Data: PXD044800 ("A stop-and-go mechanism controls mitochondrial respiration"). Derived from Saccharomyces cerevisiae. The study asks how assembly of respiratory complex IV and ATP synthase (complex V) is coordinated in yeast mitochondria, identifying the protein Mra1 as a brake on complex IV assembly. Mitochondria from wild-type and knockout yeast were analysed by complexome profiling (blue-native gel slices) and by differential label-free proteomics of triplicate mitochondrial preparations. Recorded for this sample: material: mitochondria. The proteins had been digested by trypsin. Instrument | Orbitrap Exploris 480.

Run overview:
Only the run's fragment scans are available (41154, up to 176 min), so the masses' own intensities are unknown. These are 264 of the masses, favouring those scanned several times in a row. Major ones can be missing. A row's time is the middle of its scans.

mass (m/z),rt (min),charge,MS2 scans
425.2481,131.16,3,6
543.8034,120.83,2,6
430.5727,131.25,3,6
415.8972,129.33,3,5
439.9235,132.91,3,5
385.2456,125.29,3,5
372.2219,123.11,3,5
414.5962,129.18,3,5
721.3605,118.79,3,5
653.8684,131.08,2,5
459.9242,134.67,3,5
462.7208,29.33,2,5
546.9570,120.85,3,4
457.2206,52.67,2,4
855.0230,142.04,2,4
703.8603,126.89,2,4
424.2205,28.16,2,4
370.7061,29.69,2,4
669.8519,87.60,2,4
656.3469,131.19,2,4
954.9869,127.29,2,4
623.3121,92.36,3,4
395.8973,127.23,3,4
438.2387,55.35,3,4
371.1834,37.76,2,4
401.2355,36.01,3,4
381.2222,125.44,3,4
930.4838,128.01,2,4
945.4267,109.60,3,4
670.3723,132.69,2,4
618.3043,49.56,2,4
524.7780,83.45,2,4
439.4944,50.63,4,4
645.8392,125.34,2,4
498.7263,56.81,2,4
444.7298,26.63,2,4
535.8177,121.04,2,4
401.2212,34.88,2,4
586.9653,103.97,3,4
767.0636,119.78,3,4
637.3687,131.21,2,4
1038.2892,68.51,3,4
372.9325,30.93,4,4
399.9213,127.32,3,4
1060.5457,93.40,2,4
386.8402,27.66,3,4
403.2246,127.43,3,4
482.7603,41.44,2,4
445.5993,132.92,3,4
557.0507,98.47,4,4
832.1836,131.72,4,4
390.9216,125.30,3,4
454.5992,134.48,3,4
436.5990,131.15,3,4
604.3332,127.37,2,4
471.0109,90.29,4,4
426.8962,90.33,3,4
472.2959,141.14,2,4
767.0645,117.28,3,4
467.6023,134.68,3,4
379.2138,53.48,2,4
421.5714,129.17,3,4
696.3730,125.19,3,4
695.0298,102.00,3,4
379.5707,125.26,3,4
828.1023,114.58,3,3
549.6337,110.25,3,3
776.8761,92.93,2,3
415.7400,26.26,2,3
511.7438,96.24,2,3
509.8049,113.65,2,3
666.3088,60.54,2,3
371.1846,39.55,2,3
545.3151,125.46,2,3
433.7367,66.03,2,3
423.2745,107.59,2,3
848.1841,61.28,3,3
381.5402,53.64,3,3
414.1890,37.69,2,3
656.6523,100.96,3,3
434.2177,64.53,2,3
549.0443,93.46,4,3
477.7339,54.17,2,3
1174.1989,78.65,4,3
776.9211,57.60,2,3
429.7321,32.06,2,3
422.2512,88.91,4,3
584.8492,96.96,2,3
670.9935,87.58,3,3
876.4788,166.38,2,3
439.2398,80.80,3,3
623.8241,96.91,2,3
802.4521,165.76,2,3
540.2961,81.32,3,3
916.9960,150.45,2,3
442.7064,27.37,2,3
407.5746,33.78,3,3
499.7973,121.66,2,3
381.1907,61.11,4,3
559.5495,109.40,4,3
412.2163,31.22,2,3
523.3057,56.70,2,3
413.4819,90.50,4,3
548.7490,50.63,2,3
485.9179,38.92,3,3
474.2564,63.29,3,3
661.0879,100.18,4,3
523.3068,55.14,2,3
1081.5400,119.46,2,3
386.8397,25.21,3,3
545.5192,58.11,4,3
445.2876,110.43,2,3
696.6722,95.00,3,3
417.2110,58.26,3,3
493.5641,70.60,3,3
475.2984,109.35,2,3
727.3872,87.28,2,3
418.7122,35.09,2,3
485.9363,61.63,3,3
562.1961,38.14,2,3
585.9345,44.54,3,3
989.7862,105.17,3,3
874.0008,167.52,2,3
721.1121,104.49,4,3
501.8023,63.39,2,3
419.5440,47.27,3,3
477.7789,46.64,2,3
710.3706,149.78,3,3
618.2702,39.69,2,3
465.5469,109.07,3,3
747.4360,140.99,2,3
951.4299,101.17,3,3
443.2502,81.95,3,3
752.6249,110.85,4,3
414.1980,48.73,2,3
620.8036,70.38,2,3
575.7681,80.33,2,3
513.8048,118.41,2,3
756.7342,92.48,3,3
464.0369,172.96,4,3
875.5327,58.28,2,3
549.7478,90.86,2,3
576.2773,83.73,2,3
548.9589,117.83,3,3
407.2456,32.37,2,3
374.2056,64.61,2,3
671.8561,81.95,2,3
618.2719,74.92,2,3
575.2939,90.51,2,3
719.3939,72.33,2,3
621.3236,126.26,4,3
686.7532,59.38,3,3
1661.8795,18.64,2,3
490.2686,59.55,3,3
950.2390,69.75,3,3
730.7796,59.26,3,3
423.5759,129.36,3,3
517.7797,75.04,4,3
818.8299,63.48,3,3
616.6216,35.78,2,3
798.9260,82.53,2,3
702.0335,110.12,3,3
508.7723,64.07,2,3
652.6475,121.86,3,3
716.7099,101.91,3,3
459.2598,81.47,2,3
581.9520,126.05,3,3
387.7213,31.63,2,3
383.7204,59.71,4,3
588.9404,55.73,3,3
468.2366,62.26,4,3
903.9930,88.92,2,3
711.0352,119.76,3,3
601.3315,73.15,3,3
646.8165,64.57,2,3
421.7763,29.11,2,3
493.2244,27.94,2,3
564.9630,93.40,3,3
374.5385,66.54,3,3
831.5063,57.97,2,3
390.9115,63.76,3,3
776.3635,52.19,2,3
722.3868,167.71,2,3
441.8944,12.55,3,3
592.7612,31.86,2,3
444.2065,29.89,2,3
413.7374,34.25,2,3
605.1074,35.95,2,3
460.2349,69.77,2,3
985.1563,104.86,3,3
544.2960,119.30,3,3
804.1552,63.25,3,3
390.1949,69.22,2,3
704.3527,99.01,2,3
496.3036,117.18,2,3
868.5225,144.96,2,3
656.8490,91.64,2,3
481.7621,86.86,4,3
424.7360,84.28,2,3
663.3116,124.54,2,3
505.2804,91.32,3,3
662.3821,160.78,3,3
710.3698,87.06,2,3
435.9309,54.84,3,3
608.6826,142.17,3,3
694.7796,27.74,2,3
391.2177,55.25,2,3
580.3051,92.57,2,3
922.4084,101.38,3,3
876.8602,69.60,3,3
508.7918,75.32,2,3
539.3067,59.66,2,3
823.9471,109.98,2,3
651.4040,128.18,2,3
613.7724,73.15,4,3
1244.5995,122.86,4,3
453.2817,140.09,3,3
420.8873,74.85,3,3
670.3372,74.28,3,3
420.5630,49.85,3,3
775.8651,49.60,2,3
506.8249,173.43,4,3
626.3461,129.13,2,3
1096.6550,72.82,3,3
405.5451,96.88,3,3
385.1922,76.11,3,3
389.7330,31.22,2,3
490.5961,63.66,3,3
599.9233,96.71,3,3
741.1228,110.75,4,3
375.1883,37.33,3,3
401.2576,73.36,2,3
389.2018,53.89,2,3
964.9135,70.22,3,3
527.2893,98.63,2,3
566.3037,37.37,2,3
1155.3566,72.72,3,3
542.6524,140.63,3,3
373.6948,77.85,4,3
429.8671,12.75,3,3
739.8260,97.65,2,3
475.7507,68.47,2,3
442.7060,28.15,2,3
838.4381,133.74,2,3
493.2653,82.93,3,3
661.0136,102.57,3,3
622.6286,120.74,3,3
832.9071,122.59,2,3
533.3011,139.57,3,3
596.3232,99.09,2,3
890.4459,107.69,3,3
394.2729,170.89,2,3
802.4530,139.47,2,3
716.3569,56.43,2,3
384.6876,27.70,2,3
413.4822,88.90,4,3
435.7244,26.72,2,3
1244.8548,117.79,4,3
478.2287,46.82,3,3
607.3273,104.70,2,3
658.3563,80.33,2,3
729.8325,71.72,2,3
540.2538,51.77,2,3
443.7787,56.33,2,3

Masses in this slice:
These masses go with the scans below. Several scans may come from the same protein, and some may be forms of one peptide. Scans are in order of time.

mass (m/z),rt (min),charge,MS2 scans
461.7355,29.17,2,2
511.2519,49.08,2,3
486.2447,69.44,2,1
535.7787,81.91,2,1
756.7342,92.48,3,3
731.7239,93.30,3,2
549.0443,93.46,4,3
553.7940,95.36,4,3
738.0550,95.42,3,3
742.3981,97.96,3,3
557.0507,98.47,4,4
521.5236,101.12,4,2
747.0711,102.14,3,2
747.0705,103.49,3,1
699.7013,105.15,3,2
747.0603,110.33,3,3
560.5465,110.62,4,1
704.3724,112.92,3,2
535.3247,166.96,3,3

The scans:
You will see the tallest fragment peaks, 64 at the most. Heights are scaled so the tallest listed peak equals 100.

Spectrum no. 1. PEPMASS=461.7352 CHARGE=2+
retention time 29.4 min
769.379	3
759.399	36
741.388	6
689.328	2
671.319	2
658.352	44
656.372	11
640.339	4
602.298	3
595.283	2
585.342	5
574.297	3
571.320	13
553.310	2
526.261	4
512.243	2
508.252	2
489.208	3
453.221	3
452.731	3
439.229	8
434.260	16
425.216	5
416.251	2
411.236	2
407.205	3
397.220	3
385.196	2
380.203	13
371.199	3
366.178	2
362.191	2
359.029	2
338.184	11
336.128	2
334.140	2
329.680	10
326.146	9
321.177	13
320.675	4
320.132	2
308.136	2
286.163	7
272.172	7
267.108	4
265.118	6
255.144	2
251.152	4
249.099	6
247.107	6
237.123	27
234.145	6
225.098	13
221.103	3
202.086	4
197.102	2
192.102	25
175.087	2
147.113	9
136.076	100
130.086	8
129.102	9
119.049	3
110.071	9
Fragment assignments:
147.113  y1 +K
234.145  y2 +S
321.177  y3 +S
434.260  y4 +L
571.320  y5 +H
286.163  y5(2+)
658.352  y6 +S
329.680  y6(2+)
759.399  y7 +T
380.203  y7(2+)
265.118  b2 +YT
489.208  b4 +SH
602.298  b5 +L
689.328  b6 +S
129.102  y1-18
130.086  y1-17
416.251  y4-18
553.310  y5-18
640.339  y6-18
320.675  y6-18(2+)
741.388  y7-18
371.199  y7-18(2+)
247.107  b2-18
334.140  b3-18
671.319  b6-18
237.123  a2
574.297  a5
452.731  p-18(2+)
453.221  p-17(2+)
197.102  internal SH-28
225.098  internal SH
251.152  internal HL
308.136  internal TSH-18
326.146  internal TSH
338.184  internal SHL
425.216  internal SHLS
439.229  internal TSHL
110.071  H immonium
136.076  Y immonium
Top candidate: YTSHLSSK
Confidence in the match: confident, 99%
Source protein: Cytochrome b-c1 complex subunit 10, mitochondrial (QCR10, P37299)

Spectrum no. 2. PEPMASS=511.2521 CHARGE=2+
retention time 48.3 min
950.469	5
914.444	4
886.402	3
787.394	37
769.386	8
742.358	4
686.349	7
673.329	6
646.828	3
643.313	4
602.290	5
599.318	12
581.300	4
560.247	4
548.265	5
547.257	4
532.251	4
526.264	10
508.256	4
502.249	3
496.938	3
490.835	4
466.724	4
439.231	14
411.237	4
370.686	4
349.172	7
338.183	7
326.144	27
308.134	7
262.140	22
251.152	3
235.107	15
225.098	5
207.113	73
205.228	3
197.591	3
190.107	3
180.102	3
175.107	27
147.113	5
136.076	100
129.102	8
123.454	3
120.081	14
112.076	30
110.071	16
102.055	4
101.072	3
Fragment assignments:
147.113  y1 +K
262.140  y2 +S(fo)
349.172  y3 +S
599.318  y5 +HL
686.349  y6 +S
787.394  y7 +T
950.469  y8 +Y
235.107  b2 +AY
560.247  b5 +TSH
673.329  b6 +L
129.102  y1-18
581.300  y5-18
769.386  y7-18
466.724  y8-18(2+)
742.358  b7-18
207.113  a2
532.251  a5
502.249  p-18(2+)
225.098  internal SH
251.152  internal HL
308.134  internal TSH-18
326.144  internal TSH
338.183  internal SHL
439.231  internal TSHL
110.071  H immonium
136.076  Y immonium
Top candidate: AYTSHLSS(fo)K
Confidence in the match: leaning, 75%
Other possibilities: AYTSHLSSK(fo), doubtful, 10%
Source protein: Cytochrome b-c1 complex subunit 10, mitochondrial (QCR10, P37299)

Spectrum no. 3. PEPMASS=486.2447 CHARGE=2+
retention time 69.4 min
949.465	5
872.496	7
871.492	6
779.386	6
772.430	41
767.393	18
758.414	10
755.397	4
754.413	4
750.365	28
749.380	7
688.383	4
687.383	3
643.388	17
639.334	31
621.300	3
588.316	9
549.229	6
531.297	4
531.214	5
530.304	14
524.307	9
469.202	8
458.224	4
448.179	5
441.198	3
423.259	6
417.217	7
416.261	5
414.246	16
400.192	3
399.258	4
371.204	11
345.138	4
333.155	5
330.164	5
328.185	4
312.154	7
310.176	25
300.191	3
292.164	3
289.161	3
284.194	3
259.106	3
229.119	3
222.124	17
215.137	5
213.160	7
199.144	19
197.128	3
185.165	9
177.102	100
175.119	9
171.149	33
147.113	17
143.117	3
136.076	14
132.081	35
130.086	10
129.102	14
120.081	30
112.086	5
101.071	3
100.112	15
Fragment assignments:
147.113  y1 +K
310.176  y2 +Y
423.259  y3 +L
524.307  y4 +T
639.334  y5 +D
767.393  y6 +Q
333.155  b2 +(cam)-FQ
448.179  b3 +D
549.229  b4 +T
129.102  y1-18
130.086  y1-17
292.164  y2-18
749.380  y6-18
750.365  y6-17
531.214  b4-18
177.102  a1
197.128  internal TL-18
215.137  internal TL
312.154  internal DTL-18
330.164  internal DTL
345.138  internal QDT
458.224  internal QDTL
101.071  Q immonium
120.081  F immonium
136.076  Y immonium
Top candidate: (cam)-FQDTLYK
Confidence in the match: fairly confident, 90%
Source protein: Cytochrome b-c1 complex subunit 10, mitochondrial (QCR10, P37299)

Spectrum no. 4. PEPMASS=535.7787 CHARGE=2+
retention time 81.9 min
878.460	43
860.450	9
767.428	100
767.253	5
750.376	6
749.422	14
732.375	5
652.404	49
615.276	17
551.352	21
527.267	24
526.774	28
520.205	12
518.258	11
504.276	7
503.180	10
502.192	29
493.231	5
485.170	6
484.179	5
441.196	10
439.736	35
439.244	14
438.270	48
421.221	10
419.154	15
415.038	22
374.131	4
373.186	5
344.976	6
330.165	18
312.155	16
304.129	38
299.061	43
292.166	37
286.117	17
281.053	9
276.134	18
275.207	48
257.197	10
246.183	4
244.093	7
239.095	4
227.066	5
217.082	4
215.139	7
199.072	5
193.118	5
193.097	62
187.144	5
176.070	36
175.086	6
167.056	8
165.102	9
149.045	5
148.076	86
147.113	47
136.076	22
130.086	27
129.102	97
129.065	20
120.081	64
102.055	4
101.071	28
Fragment assignments:
147.113  y1 +K
275.207  y2 +K
438.270  y3 +Y
551.352  y4 +L
652.404  y5 +T
767.428  y6 +D
176.070  b1 +(fo)-F
304.129  b2 +Q
419.154  b3 +D
520.205  b4 +T
129.102  y1-18
130.086  y1-17
257.197  y2-18
749.422  y6-18
878.460  y7-17
439.244  y7-18(2+)
439.736  y7-17(2+)
286.117  b2-18
502.192  b4-18
503.180  b4-17
615.276  b5-18
148.076  a1
276.134  a2
526.774  p-18(2+)
527.267  p-17(2+)
187.144  internal TL-28
199.072  internal DT-18
215.139  internal TL
217.082  internal DT
244.093  internal QD
292.166  internal YK
312.155  internal DTL-18
330.165  internal DTL
493.231  internal DTLY
101.071  Q immonium
120.081  F immonium
136.076  Y immonium
Top candidate: (fo)-FQDTLYKK
Confidence in the match: fairly confident, 90%
Source protein: Cytochrome b-c1 complex subunit 10, mitochondrial (QCR10, P37299)

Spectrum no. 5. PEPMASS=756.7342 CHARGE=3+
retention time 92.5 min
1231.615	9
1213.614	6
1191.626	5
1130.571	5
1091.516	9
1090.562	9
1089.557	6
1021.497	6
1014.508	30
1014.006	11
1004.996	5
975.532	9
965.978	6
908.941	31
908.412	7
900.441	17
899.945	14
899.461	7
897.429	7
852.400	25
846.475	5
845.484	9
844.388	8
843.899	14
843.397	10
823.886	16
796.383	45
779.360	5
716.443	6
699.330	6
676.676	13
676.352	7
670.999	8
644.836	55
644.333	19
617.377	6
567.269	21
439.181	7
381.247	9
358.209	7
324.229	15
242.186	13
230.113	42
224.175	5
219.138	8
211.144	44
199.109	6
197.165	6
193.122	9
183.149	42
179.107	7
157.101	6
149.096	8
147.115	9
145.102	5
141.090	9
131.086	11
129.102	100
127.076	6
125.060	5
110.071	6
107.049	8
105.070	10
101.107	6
Fragment assignments:
230.113  y2 +PN
358.209  y3 +K
699.330  y6 +PED
796.383  y7 +P
897.429  y8 +T
1091.516  y9 +H(cam)
823.886  y14(2+)
852.400  y15(2+) +G
908.941  y16(2+) +L
1014.006  y18(2+) +PL
242.186  b2 +KI
779.360  y7-17
843.397  y15-18(2+)
1004.996  y18-18(2+)
224.175  b2-18
101.107  a1
324.229  internal IPL
381.247  internal PLLG
439.181  internal PPED
110.071  H immonium
843.899  y15-18(2+) isotope
Top candidate: KIPLLGPTLEDH(cam)TPPEDKPN
Confidence in the match: leaning, 75%
Other possibilities: KIPLLGPTLED(cam)HTPPEDKPN, doubtful, 5%; KIPLLGPTLE(cam)DHTPPEDKPN, doubtful, 5%
Source protein: Cytochrome b-c1 complex subunit 10, mitochondrial (QCR10, P37299)

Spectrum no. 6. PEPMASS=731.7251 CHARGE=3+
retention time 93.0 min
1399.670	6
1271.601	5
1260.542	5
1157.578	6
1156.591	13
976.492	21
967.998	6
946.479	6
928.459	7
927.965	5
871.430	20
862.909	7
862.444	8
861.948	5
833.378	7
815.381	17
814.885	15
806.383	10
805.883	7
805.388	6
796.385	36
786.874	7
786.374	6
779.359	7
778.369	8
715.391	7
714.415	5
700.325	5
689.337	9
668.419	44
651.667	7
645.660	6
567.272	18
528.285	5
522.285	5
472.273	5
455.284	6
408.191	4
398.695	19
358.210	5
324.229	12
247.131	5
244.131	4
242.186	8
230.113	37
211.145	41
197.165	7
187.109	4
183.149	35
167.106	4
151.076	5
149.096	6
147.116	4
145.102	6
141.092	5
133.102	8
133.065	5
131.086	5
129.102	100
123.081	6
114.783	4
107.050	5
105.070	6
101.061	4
Fragment assignments:
230.113  y2 +PN
358.210  y3 +K
796.385  y7
398.695  y7(2+)
1260.542  y11
786.374  y14(2+) +PTL
814.885  y15(2+) +G
871.430  y16(2+) +L
927.965  y17(2+) +L
976.492  y18(2+) +P
242.186  b2 +KI
778.369  y7-18
779.359  y7-17
805.883  y15-18(2+)
806.383  y15-17(2+)
862.909  y16-17(2+)
967.998  y18-17(2+)
324.229  internal IPL
786.874  y14(2+) isotope
815.381  y15(2+) isotope
928.459  y17(2+) isotope
Top candidate: KIPLLGPTLED(-h2o)HTPPEDKPN
Confidence in the match: doubtful, 15%
Other possibilities: KIPLLGPTLEDHT(-h2o)PPEDKPN, doubtful, 10%; KIPLLGPTLE(-h2o)DHTPPEDKPN, doubtful, 5%; KIPLLGPT(-h2o)LEDHTPPEDKPN, doubtful, 5%
Source protein: Cytochrome b-c1 complex subunit 10, mitochondrial (QCR10, P37299), if the peptide is right

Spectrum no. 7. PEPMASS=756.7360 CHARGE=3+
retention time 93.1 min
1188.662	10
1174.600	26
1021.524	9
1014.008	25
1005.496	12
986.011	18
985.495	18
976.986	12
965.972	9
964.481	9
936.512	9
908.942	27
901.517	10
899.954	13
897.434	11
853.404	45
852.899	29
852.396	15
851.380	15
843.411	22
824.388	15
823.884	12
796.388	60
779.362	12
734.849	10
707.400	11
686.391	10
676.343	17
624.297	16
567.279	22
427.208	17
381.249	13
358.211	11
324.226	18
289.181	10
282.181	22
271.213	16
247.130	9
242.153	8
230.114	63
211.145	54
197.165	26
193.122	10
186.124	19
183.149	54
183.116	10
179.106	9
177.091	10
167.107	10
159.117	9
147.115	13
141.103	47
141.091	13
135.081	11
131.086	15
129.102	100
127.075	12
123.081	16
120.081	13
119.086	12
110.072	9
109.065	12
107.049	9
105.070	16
Fragment assignments:
230.114  y2 +PN
358.211  y3 +K
796.388  y7
897.434  y8 +T
823.884  y14(2+)
852.396  y15(2+) +G
908.942  y16(2+) +L
1014.008  y18(2+) +PL
676.343  y18(3+)
686.391  b12(2+)
779.362  y7-17
1005.496  y18-17(2+)
324.226  internal IPL
381.249  internal PLLG
567.279  internal PPEDK
110.072  H immonium
824.388  y14(2+) isotope
852.899  y15(2+) isotope
853.404  y15(2+) 2nd isotope
Top candidate: KIPLLGPTLEDH(cam)TPPEDKPN
Confidence in the match: doubtful, 20%
Other possibilities: KIPLLGPTLED(cam)HTPPEDKPN, doubtful, 10%; KIPLLGPTLE(cam)DHTPPEDKPN, doubtful, 5%
Source protein: Cytochrome b-c1 complex subunit 10, mitochondrial (QCR10, P37299), if the peptide is right

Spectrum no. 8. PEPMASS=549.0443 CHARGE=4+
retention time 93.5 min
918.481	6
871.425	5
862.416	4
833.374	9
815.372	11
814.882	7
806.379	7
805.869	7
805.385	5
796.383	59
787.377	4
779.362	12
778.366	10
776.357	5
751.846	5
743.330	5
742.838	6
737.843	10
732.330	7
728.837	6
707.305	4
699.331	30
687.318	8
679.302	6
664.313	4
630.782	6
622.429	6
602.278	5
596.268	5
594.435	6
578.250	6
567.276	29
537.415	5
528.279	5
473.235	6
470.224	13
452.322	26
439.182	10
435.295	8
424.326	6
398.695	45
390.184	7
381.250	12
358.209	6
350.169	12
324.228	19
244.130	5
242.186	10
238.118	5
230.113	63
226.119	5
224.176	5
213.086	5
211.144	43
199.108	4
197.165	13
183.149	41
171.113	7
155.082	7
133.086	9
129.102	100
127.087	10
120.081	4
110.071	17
Fragment assignments:
230.113  y2 +PN
358.209  y3 +K
473.235  y4 +D
602.278  y5 +E
699.331  y6 +P
350.169  y6(2+)
796.383  y7 +P
398.695  y7(2+)
630.782  y11(2+)
687.318  y12(2+) +L
737.843  y13(2+) +T
814.882  y15(2+) +GP
871.425  y16(2+) +L
242.186  b2 +KI
452.322  b4 +PL
622.429  b6 +LG
918.481  b17(2+)
213.086  y2-17
778.366  y7-18
779.362  y7-17
390.184  y7-17(2+)
728.837  y13-18(2+)
805.869  y15-18(2+)
862.416  y16-18(2+)
224.176  b2-18
435.295  b4-17
424.326  a4
594.435  a6
127.087  internal GP-28
155.082  internal GP
171.113  internal LG
183.149  internal IP-28
199.108  internal PT
211.144  internal IP
244.130  internal DK
324.228  internal IPL
381.250  internal PLLG
439.182  internal PPED
470.224  internal PEDK
567.276  internal PPEDK
110.071  H immonium
Top candidate: KIPLLGPTLED(-h2o)HTPPEDKPN
Confidence in the match: tentative, 40%
Other possibilities: KIPLLGPTLEDHT(-h2o)PPEDKPN, doubtful, 25%; KIPLLGPTLE(-h2o)DHTPPEDKPN, doubtful, 20%
Source protein: Cytochrome b-c1 complex subunit 10, mitochondrial (QCR10, P37299)

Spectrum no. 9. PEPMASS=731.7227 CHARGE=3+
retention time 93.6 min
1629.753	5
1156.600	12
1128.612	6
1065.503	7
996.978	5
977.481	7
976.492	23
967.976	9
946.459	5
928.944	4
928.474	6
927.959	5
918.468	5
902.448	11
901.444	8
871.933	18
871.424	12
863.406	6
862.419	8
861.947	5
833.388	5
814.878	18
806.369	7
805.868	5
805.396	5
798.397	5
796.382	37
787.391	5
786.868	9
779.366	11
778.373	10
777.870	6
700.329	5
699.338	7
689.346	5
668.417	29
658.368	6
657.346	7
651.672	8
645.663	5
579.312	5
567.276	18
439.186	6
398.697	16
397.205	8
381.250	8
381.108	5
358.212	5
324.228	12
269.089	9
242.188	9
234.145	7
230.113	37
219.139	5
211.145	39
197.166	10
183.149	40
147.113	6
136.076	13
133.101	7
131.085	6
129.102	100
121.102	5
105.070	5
Fragment assignments:
230.113  y2 +PN
358.212  y3 +K
699.338  y6 +PED
796.382  y7 +P
398.697  y7(2+)
814.878  y15(2+)
871.424  y16(2+) +L
927.959  y17(2+) +L
976.492  y18(2+) +P
242.188  b2 +KI
918.468  b17(2+)
778.373  y7-18
779.366  y7-17
777.870  y14-17(2+)
805.868  y15-18(2+)
806.369  y15-17(2+)
862.419  y16-18(2+)
967.976  y18-17(2+)
324.228  internal IPL
381.250  internal PLLG
567.276  internal PPEDK
871.933  y16(2+) isotope
Top candidate: KIPLLGPTLED(-h2o)HTPPEDKPN
Confidence in the match: doubtful, 15%
Other possibilities: KIPLLGPTLEDHT(-h2o)PPEDKPN, doubtful, 10%; KIPLLGPT(-h2o)LEDHTPPEDKPN, doubtful, 10%; KIPLLGPTLE(-h2o)DHTPPEDKPN, doubtful, 5%
Source protein: Cytochrome b-c1 complex subunit 10, mitochondrial (QCR10, P37299), if the peptide is right

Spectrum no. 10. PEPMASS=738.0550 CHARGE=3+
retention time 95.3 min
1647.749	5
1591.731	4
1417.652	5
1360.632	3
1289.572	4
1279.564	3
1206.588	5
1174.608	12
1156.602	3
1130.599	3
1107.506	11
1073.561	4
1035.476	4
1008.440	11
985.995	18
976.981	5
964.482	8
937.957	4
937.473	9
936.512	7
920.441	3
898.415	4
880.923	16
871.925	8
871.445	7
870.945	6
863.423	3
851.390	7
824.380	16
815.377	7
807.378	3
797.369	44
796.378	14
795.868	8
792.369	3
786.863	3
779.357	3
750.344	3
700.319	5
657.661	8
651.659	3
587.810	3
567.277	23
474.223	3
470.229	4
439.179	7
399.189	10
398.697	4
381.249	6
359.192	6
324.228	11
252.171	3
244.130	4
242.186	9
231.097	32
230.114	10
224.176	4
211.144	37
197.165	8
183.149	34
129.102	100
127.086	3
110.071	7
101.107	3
Fragment assignments:
231.097  y2 +PN(deam)
359.192  y3 +K
474.223  y4 +D
700.319  y6 +PE
797.369  y7 +P
399.189  y7(2+)
898.415  y8 +T
1035.476  y9 +H
795.868  y14(2+)
1647.749  y15 +G
824.380  y15(2+)
880.923  y16(2+) +L
937.473  y17(2+) +L
985.995  y18(2+) +P
657.661  y18(3+)
242.186  b2 +KI
779.357  y7-18
786.863  y14-18(2+)
815.377  y15-18(2+)
871.925  y16-18(2+)
976.981  y18-18(2+)
224.176  b2-18
101.107  a1
324.228  internal IPL
381.249  internal PLLG
470.229  internal PEDK
567.277  internal PPEDK
110.071  H immonium
Top candidate: KIPLLGPTLEDHTPPEDKPN(deam)
Confidence in the match: confident, 99%
Source protein: Cytochrome b-c1 complex subunit 10, mitochondrial (QCR10, P37299)

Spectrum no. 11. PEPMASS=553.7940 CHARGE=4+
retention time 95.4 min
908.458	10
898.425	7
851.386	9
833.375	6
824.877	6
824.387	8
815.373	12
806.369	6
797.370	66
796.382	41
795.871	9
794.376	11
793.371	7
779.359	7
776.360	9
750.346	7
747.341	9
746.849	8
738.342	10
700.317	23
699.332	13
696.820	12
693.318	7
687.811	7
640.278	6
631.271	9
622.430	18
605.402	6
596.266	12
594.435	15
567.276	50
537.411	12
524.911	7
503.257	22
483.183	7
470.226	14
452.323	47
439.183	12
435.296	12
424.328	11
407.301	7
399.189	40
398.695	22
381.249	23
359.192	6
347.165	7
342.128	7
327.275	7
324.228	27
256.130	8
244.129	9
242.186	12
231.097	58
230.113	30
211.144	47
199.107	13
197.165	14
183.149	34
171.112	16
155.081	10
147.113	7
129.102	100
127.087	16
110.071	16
Same neutral mass as scan 10, in a different charge state and at about the same time. Recurring here: scan 10's y2, y3, y6, y7, y7(2+), y8, y14(2+) and y15(2+).
Fragment assignments:
231.097  y2 +PN(deam)
359.192  y3 +K
700.317  y6 +PED
797.370  y7 +P
399.189  y7(2+)
898.425  y8 +T
640.278  y11(2+) +EDH
696.820  y12(2+) +L
747.341  y13(2+) +T
795.871  y14(2+) +P
824.387  y15(2+) +G
242.186  b2 +KI
452.323  b4 +PL
622.430  b6 +LG
779.359  y7-18
631.271  y11-18(2+)
687.811  y12-18(2+)
738.342  y13-18(2+)
815.373  y15-18(2+)
435.296  b4-17
605.402  b6-17
424.328  a4
594.435  a6
256.130  internal GPT
324.228  internal IPL
342.128  internal PED
381.249  internal PLLG
439.183  internal PPED
470.226  internal PEDK
483.183  internal EDHT
567.276  internal PPEDK
693.318  internal PTLEDH
110.071  H immonium
Top candidate: KIPLLGPTLEDHTPPEDKPN(deam)
Confidence in the match: confident, 99%
Source protein: Cytochrome b-c1 complex subunit 10, mitochondrial (QCR10, P37299)

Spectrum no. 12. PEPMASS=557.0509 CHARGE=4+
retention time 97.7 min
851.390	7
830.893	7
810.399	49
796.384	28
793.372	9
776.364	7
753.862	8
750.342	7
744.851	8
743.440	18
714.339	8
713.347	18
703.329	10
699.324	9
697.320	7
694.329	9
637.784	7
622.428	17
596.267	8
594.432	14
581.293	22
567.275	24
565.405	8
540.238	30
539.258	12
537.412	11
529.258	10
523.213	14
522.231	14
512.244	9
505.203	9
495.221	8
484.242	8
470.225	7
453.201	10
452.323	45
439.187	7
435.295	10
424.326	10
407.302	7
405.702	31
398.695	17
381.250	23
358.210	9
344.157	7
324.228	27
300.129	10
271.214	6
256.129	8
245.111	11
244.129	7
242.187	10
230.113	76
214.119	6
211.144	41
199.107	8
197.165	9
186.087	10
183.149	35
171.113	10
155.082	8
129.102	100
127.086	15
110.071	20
Fragment assignments: -
Top candidate: unidentified

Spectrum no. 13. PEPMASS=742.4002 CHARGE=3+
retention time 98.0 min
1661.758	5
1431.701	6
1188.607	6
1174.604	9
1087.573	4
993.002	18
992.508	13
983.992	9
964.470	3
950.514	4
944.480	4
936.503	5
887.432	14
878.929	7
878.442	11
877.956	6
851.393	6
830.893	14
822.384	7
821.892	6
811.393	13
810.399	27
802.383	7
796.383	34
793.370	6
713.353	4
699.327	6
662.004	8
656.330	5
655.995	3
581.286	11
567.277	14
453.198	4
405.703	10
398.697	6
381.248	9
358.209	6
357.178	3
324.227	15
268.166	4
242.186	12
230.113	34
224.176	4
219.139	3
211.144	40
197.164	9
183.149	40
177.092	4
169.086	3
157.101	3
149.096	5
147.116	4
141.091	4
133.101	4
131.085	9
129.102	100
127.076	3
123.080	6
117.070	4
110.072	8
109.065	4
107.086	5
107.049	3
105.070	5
Fragment assignments: -
Top candidate: no confident match

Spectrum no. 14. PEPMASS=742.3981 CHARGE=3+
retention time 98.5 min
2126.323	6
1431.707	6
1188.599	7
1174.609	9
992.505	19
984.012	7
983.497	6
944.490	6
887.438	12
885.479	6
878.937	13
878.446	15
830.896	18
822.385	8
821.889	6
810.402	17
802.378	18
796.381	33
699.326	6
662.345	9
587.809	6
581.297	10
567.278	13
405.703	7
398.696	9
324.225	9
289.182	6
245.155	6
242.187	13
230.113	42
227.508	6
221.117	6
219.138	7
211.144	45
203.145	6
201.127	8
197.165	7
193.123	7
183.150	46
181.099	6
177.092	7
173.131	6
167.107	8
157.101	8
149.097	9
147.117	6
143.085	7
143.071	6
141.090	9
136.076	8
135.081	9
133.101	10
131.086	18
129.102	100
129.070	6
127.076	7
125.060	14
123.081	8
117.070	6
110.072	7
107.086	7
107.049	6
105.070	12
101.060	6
Fragment assignments:
230.113  y2 +PN
699.326  y6
796.381  y7 +P
398.696  y7(2+)
802.378  y14(2+)
830.896  y15(2+) +G
887.438  y16(2+) +L
992.505  y18(2+) +PL
242.187  b2 +KI
821.889  y15-18(2+)
822.385  y15-17(2+)
983.497  y18-18(2+)
567.278  internal PPEDK
110.072  H immonium
Top candidate: KIPLLGPTLE(me)DHTPPEDKPN
Confidence in the match: doubtful, 25%
Other possibilities: KIPLLGPTLED(me)HTPPEDKPN, doubtful, 10%
Source protein: Cytochrome b-c1 complex subunit 10, mitochondrial (QCR10, P37299), if the peptide is right

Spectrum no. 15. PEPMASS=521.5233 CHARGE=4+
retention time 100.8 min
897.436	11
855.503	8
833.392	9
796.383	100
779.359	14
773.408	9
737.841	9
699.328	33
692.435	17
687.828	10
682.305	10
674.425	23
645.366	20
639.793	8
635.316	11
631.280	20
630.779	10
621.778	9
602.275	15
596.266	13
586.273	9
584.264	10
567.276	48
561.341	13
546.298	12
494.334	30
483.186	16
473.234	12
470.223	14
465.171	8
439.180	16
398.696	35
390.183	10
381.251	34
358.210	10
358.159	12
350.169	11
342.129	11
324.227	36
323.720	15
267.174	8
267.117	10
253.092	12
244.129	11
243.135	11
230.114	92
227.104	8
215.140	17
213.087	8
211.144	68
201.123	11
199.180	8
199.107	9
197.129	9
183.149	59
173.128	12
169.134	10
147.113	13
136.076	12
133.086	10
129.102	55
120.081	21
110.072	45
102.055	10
Fragment assignments:
230.114  y2 +PN
358.210  y3 +K
473.234  y4 +D
602.275  y5 +E
699.328  y6 +P
350.169  y6(2+)
796.383  y7 +P
398.696  y7(2+)
897.436  y8 +T
639.793  y11(2+) +EDH
211.144  b2 +IP
324.227  b3 +L
494.334  b5 +LG
692.435  b7 +PT
213.087  y2-17
584.264  y5-18
682.305  y6-17
779.359  y7-17
390.183  y7-17(2+)
630.779  y11-18(2+)
631.280  y11-17(2+)
737.841  y13-18(2+)
674.425  b7-18
183.149  a2
197.129  internal TL-18
199.107  internal PT
215.140  internal TL
227.104  internal PE
243.135  internal LE
244.129  internal DK
253.092  internal DH
342.129  internal PED
358.159  internal LED
381.251  internal PLLG
439.180  internal PPED
470.223  internal PEDK
483.186  internal EDHT
567.276  internal PPEDK
102.055  E immonium
110.072  H immonium
Top candidate: IPLLGPTLEDHTPPEDKPN
Confidence in the match: confident, 99%
Source protein: Cytochrome b-c1 complex subunit 10, mitochondrial (QCR10, P37299)

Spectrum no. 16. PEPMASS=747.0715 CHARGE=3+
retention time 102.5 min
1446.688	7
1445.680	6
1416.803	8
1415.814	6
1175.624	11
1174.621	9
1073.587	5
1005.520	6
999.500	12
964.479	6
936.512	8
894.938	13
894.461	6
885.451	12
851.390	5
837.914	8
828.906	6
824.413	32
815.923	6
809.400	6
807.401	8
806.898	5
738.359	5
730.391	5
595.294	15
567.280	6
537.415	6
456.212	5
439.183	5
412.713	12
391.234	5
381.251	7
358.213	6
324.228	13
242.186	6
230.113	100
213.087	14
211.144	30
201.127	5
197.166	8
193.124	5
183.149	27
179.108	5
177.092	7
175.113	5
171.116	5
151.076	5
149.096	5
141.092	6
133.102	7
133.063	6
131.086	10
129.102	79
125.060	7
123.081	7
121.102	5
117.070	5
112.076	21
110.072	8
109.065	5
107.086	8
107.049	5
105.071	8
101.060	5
Fragment assignments: -
Top candidate: no reliable match

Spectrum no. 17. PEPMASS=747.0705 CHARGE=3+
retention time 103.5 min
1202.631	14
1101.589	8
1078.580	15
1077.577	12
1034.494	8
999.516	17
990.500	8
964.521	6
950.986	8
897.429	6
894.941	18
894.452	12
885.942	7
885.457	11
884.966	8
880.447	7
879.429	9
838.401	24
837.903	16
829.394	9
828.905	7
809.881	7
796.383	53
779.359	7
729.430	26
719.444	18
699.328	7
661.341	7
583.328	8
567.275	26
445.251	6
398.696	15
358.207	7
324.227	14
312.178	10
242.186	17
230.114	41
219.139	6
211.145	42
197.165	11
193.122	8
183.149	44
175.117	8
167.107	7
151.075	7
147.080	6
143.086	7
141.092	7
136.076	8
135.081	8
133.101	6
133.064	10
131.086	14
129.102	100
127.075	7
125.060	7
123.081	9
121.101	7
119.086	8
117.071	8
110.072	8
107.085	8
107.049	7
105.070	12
Fragment assignments: -
Top candidate: no peptide assigned

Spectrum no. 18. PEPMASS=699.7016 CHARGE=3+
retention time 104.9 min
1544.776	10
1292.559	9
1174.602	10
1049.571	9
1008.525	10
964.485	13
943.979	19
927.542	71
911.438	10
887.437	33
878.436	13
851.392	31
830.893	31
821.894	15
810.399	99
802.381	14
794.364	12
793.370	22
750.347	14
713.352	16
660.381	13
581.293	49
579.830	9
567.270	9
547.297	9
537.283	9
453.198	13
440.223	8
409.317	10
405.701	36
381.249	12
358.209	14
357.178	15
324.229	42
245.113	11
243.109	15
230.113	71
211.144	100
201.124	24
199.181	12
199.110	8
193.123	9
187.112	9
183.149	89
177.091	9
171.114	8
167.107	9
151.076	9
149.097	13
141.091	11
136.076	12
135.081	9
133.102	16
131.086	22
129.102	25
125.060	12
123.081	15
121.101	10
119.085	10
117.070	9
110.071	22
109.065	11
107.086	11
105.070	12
Fragment assignments: -
Top candidate: unassigned

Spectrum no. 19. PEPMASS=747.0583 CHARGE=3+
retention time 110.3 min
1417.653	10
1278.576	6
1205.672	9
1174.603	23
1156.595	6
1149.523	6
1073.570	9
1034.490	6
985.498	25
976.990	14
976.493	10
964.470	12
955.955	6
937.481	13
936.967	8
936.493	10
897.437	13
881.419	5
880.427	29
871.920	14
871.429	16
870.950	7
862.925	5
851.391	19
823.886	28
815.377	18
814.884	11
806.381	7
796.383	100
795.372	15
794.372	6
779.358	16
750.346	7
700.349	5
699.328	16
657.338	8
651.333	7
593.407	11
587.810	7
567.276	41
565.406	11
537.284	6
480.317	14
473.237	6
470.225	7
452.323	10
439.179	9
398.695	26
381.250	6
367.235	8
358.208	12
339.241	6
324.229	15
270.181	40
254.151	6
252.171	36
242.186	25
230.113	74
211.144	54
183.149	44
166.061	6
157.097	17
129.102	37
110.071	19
Compared with scan 15, the neutral mass is about 156.09 Da heavier. The peaks in common include that scan's y2, y3, y4, y6, y7, y7(2+) and y8. Moved by the same mass: that scan's b2 to 367.235 (b3 here), b3 to 480.317 (b4 here).
Fragment assignments:
230.113  y2 +PN
358.208  y3 +K
473.237  y4 +D
699.328  y6 +PE
796.383  y7 +P
398.695  y7(2+)
897.437  y8 +T
1034.490  y9 +H
1149.523  y10 +D
1278.576  y11 +E
795.372  y14(2+) +PTL
823.886  y15(2+) +G
880.427  y16(2+) +L
936.967  y17(2+) +L
985.498  y18(2+) +P
657.338  y18(3+)
157.097  b1 +(fo)-K
270.181  b2 +I
367.235  b3 +P
480.317  b4 +L
593.407  b5 +L
1205.672  b11
779.358  y7-17
814.884  y15-18(2+)
815.377  y15-17(2+)
871.429  y16-18(2+)
871.920  y16-17(2+)
976.493  y18-18(2+)
976.990  y18-17(2+)
252.171  b2-18
129.102  a1
242.186  a2
339.241  a3
452.323  a4
565.406  a5
183.149  internal IP-28
211.144  internal IP
324.229  internal IPL
381.250  internal PLLG
439.179  internal PPED
470.225  internal PEDK
567.276  internal PPEDK
110.071  H immonium
Top candidate: (fo)-KIPLLGPTLEDHTPPEDKPN
Confidence in the match: leaning, 80%
Other possibilities: K(fo)IPLLGPTLEDHTPPEDKPN, doubtful, 5%
Source protein: Cytochrome b-c1 complex subunit 10, mitochondrial (QCR10, P37299)

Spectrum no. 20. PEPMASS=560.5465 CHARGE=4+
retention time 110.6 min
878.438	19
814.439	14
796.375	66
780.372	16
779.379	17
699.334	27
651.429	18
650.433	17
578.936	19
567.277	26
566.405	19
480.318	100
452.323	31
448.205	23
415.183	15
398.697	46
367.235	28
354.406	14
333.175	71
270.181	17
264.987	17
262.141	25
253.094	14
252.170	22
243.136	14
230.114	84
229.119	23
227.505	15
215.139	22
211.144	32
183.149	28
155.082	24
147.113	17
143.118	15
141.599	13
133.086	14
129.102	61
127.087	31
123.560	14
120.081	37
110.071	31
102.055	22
Fragment assignments:
230.114  y2 +PN
699.334  y6
796.375  y7 +P
398.697  y7(2+)
270.181  b2 +(fo)-KI
367.235  b3 +P
480.318  b4 +L
650.433  b6 +LG
252.170  b2-18
129.102  a1
452.323  a4
127.087  internal GP-28
155.082  internal GP
183.149  internal IP-28
211.144  internal IP
215.139  internal TL
243.136  internal LE
253.094  internal DH
567.277  internal PPEDK
102.055  E immonium
110.071  H immonium
Top candidate: (fo)-KIPLLGPTLEDHTPPEDKPN
Confidence in the match: doubtful, 25%
Other possibilities: K(fo)IPLLGPTLEDHTPPEDKPN, doubtful, 5%
Source protein: Cytochrome b-c1 complex subunit 10, mitochondrial (QCR10, P37299), if the peptide is right

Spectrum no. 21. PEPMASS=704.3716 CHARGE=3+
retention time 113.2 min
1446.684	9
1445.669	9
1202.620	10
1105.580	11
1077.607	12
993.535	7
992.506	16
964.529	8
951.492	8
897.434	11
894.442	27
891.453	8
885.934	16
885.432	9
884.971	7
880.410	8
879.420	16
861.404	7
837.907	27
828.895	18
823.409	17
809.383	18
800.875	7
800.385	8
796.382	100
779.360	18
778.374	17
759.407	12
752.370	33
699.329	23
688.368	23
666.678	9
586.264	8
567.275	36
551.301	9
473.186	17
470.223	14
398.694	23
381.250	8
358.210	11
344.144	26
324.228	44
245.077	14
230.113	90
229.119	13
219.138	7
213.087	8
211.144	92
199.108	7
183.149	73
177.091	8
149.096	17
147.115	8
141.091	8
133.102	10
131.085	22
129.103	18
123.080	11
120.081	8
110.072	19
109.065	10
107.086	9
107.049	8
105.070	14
Fragment assignments: -
Top candidate: unassigned

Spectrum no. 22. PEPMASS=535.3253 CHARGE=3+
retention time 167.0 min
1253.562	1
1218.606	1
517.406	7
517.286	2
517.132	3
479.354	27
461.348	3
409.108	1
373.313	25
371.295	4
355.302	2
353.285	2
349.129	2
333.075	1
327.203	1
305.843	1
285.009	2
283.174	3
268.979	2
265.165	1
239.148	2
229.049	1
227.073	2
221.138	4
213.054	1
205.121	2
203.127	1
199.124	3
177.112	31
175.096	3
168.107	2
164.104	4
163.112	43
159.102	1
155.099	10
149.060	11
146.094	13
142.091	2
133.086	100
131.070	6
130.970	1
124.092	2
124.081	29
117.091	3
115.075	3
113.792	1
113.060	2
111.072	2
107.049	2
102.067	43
Fragment assignments: -
Top candidate: none found

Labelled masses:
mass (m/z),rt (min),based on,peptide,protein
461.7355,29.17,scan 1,YTSHLSSK,QCR10
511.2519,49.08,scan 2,AYTSHLSS(fo)K (site uncertain),QCR10
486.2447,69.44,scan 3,(cam)-FQDTLYK,QCR10
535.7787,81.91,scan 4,(fo)-FQDTLYKK,QCR10
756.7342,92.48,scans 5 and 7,KIPLLGPTLEDH(cam)TPPEDKPN (site uncertain),QCR10
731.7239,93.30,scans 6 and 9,KIPLLGPTLED(-h2o)HTPPEDKPN (only a guess),"QCR10, if the peptide is right"
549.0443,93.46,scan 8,KIPLLGPTLED(-h2o)HTPPEDKPN (site uncertain),QCR10
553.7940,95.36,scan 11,KIPLLGPTLEDHTPPEDKPN(deam),QCR10
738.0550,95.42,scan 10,KIPLLGPTLEDHTPPEDKPN(deam),QCR10
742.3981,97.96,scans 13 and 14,KIPLLGPTLE(me)DHTPPEDKPN (only a guess),"QCR10, if the peptide is right"
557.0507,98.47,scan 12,no label,-
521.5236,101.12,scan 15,IPLLGPTLEDHTPPEDKPN,QCR10
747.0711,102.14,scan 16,no label,-
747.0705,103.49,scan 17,no label,-
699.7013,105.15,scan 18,no label,-
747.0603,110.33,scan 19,(fo)-KIPLLGPTLEDHTPPEDKPN (site uncertain),QCR10
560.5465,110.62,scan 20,(fo)-KIPLLGPTLEDHTPPEDKPN (only a guess),"QCR10, if the peptide is right"
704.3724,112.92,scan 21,no label,-
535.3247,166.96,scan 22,no label,-

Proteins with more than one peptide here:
- Scans 1, 2, 3, 4, 5, 8, 10, 11, 15 and 19: 6 peptides of Cytochrome b-c1 complex subunit 10, mitochondrial (QCR10, P37299). These scans cover residues 2-10 and 51-77 of its 77 residues. Scans 6, 7, 9, 14 and 20 may belong here too.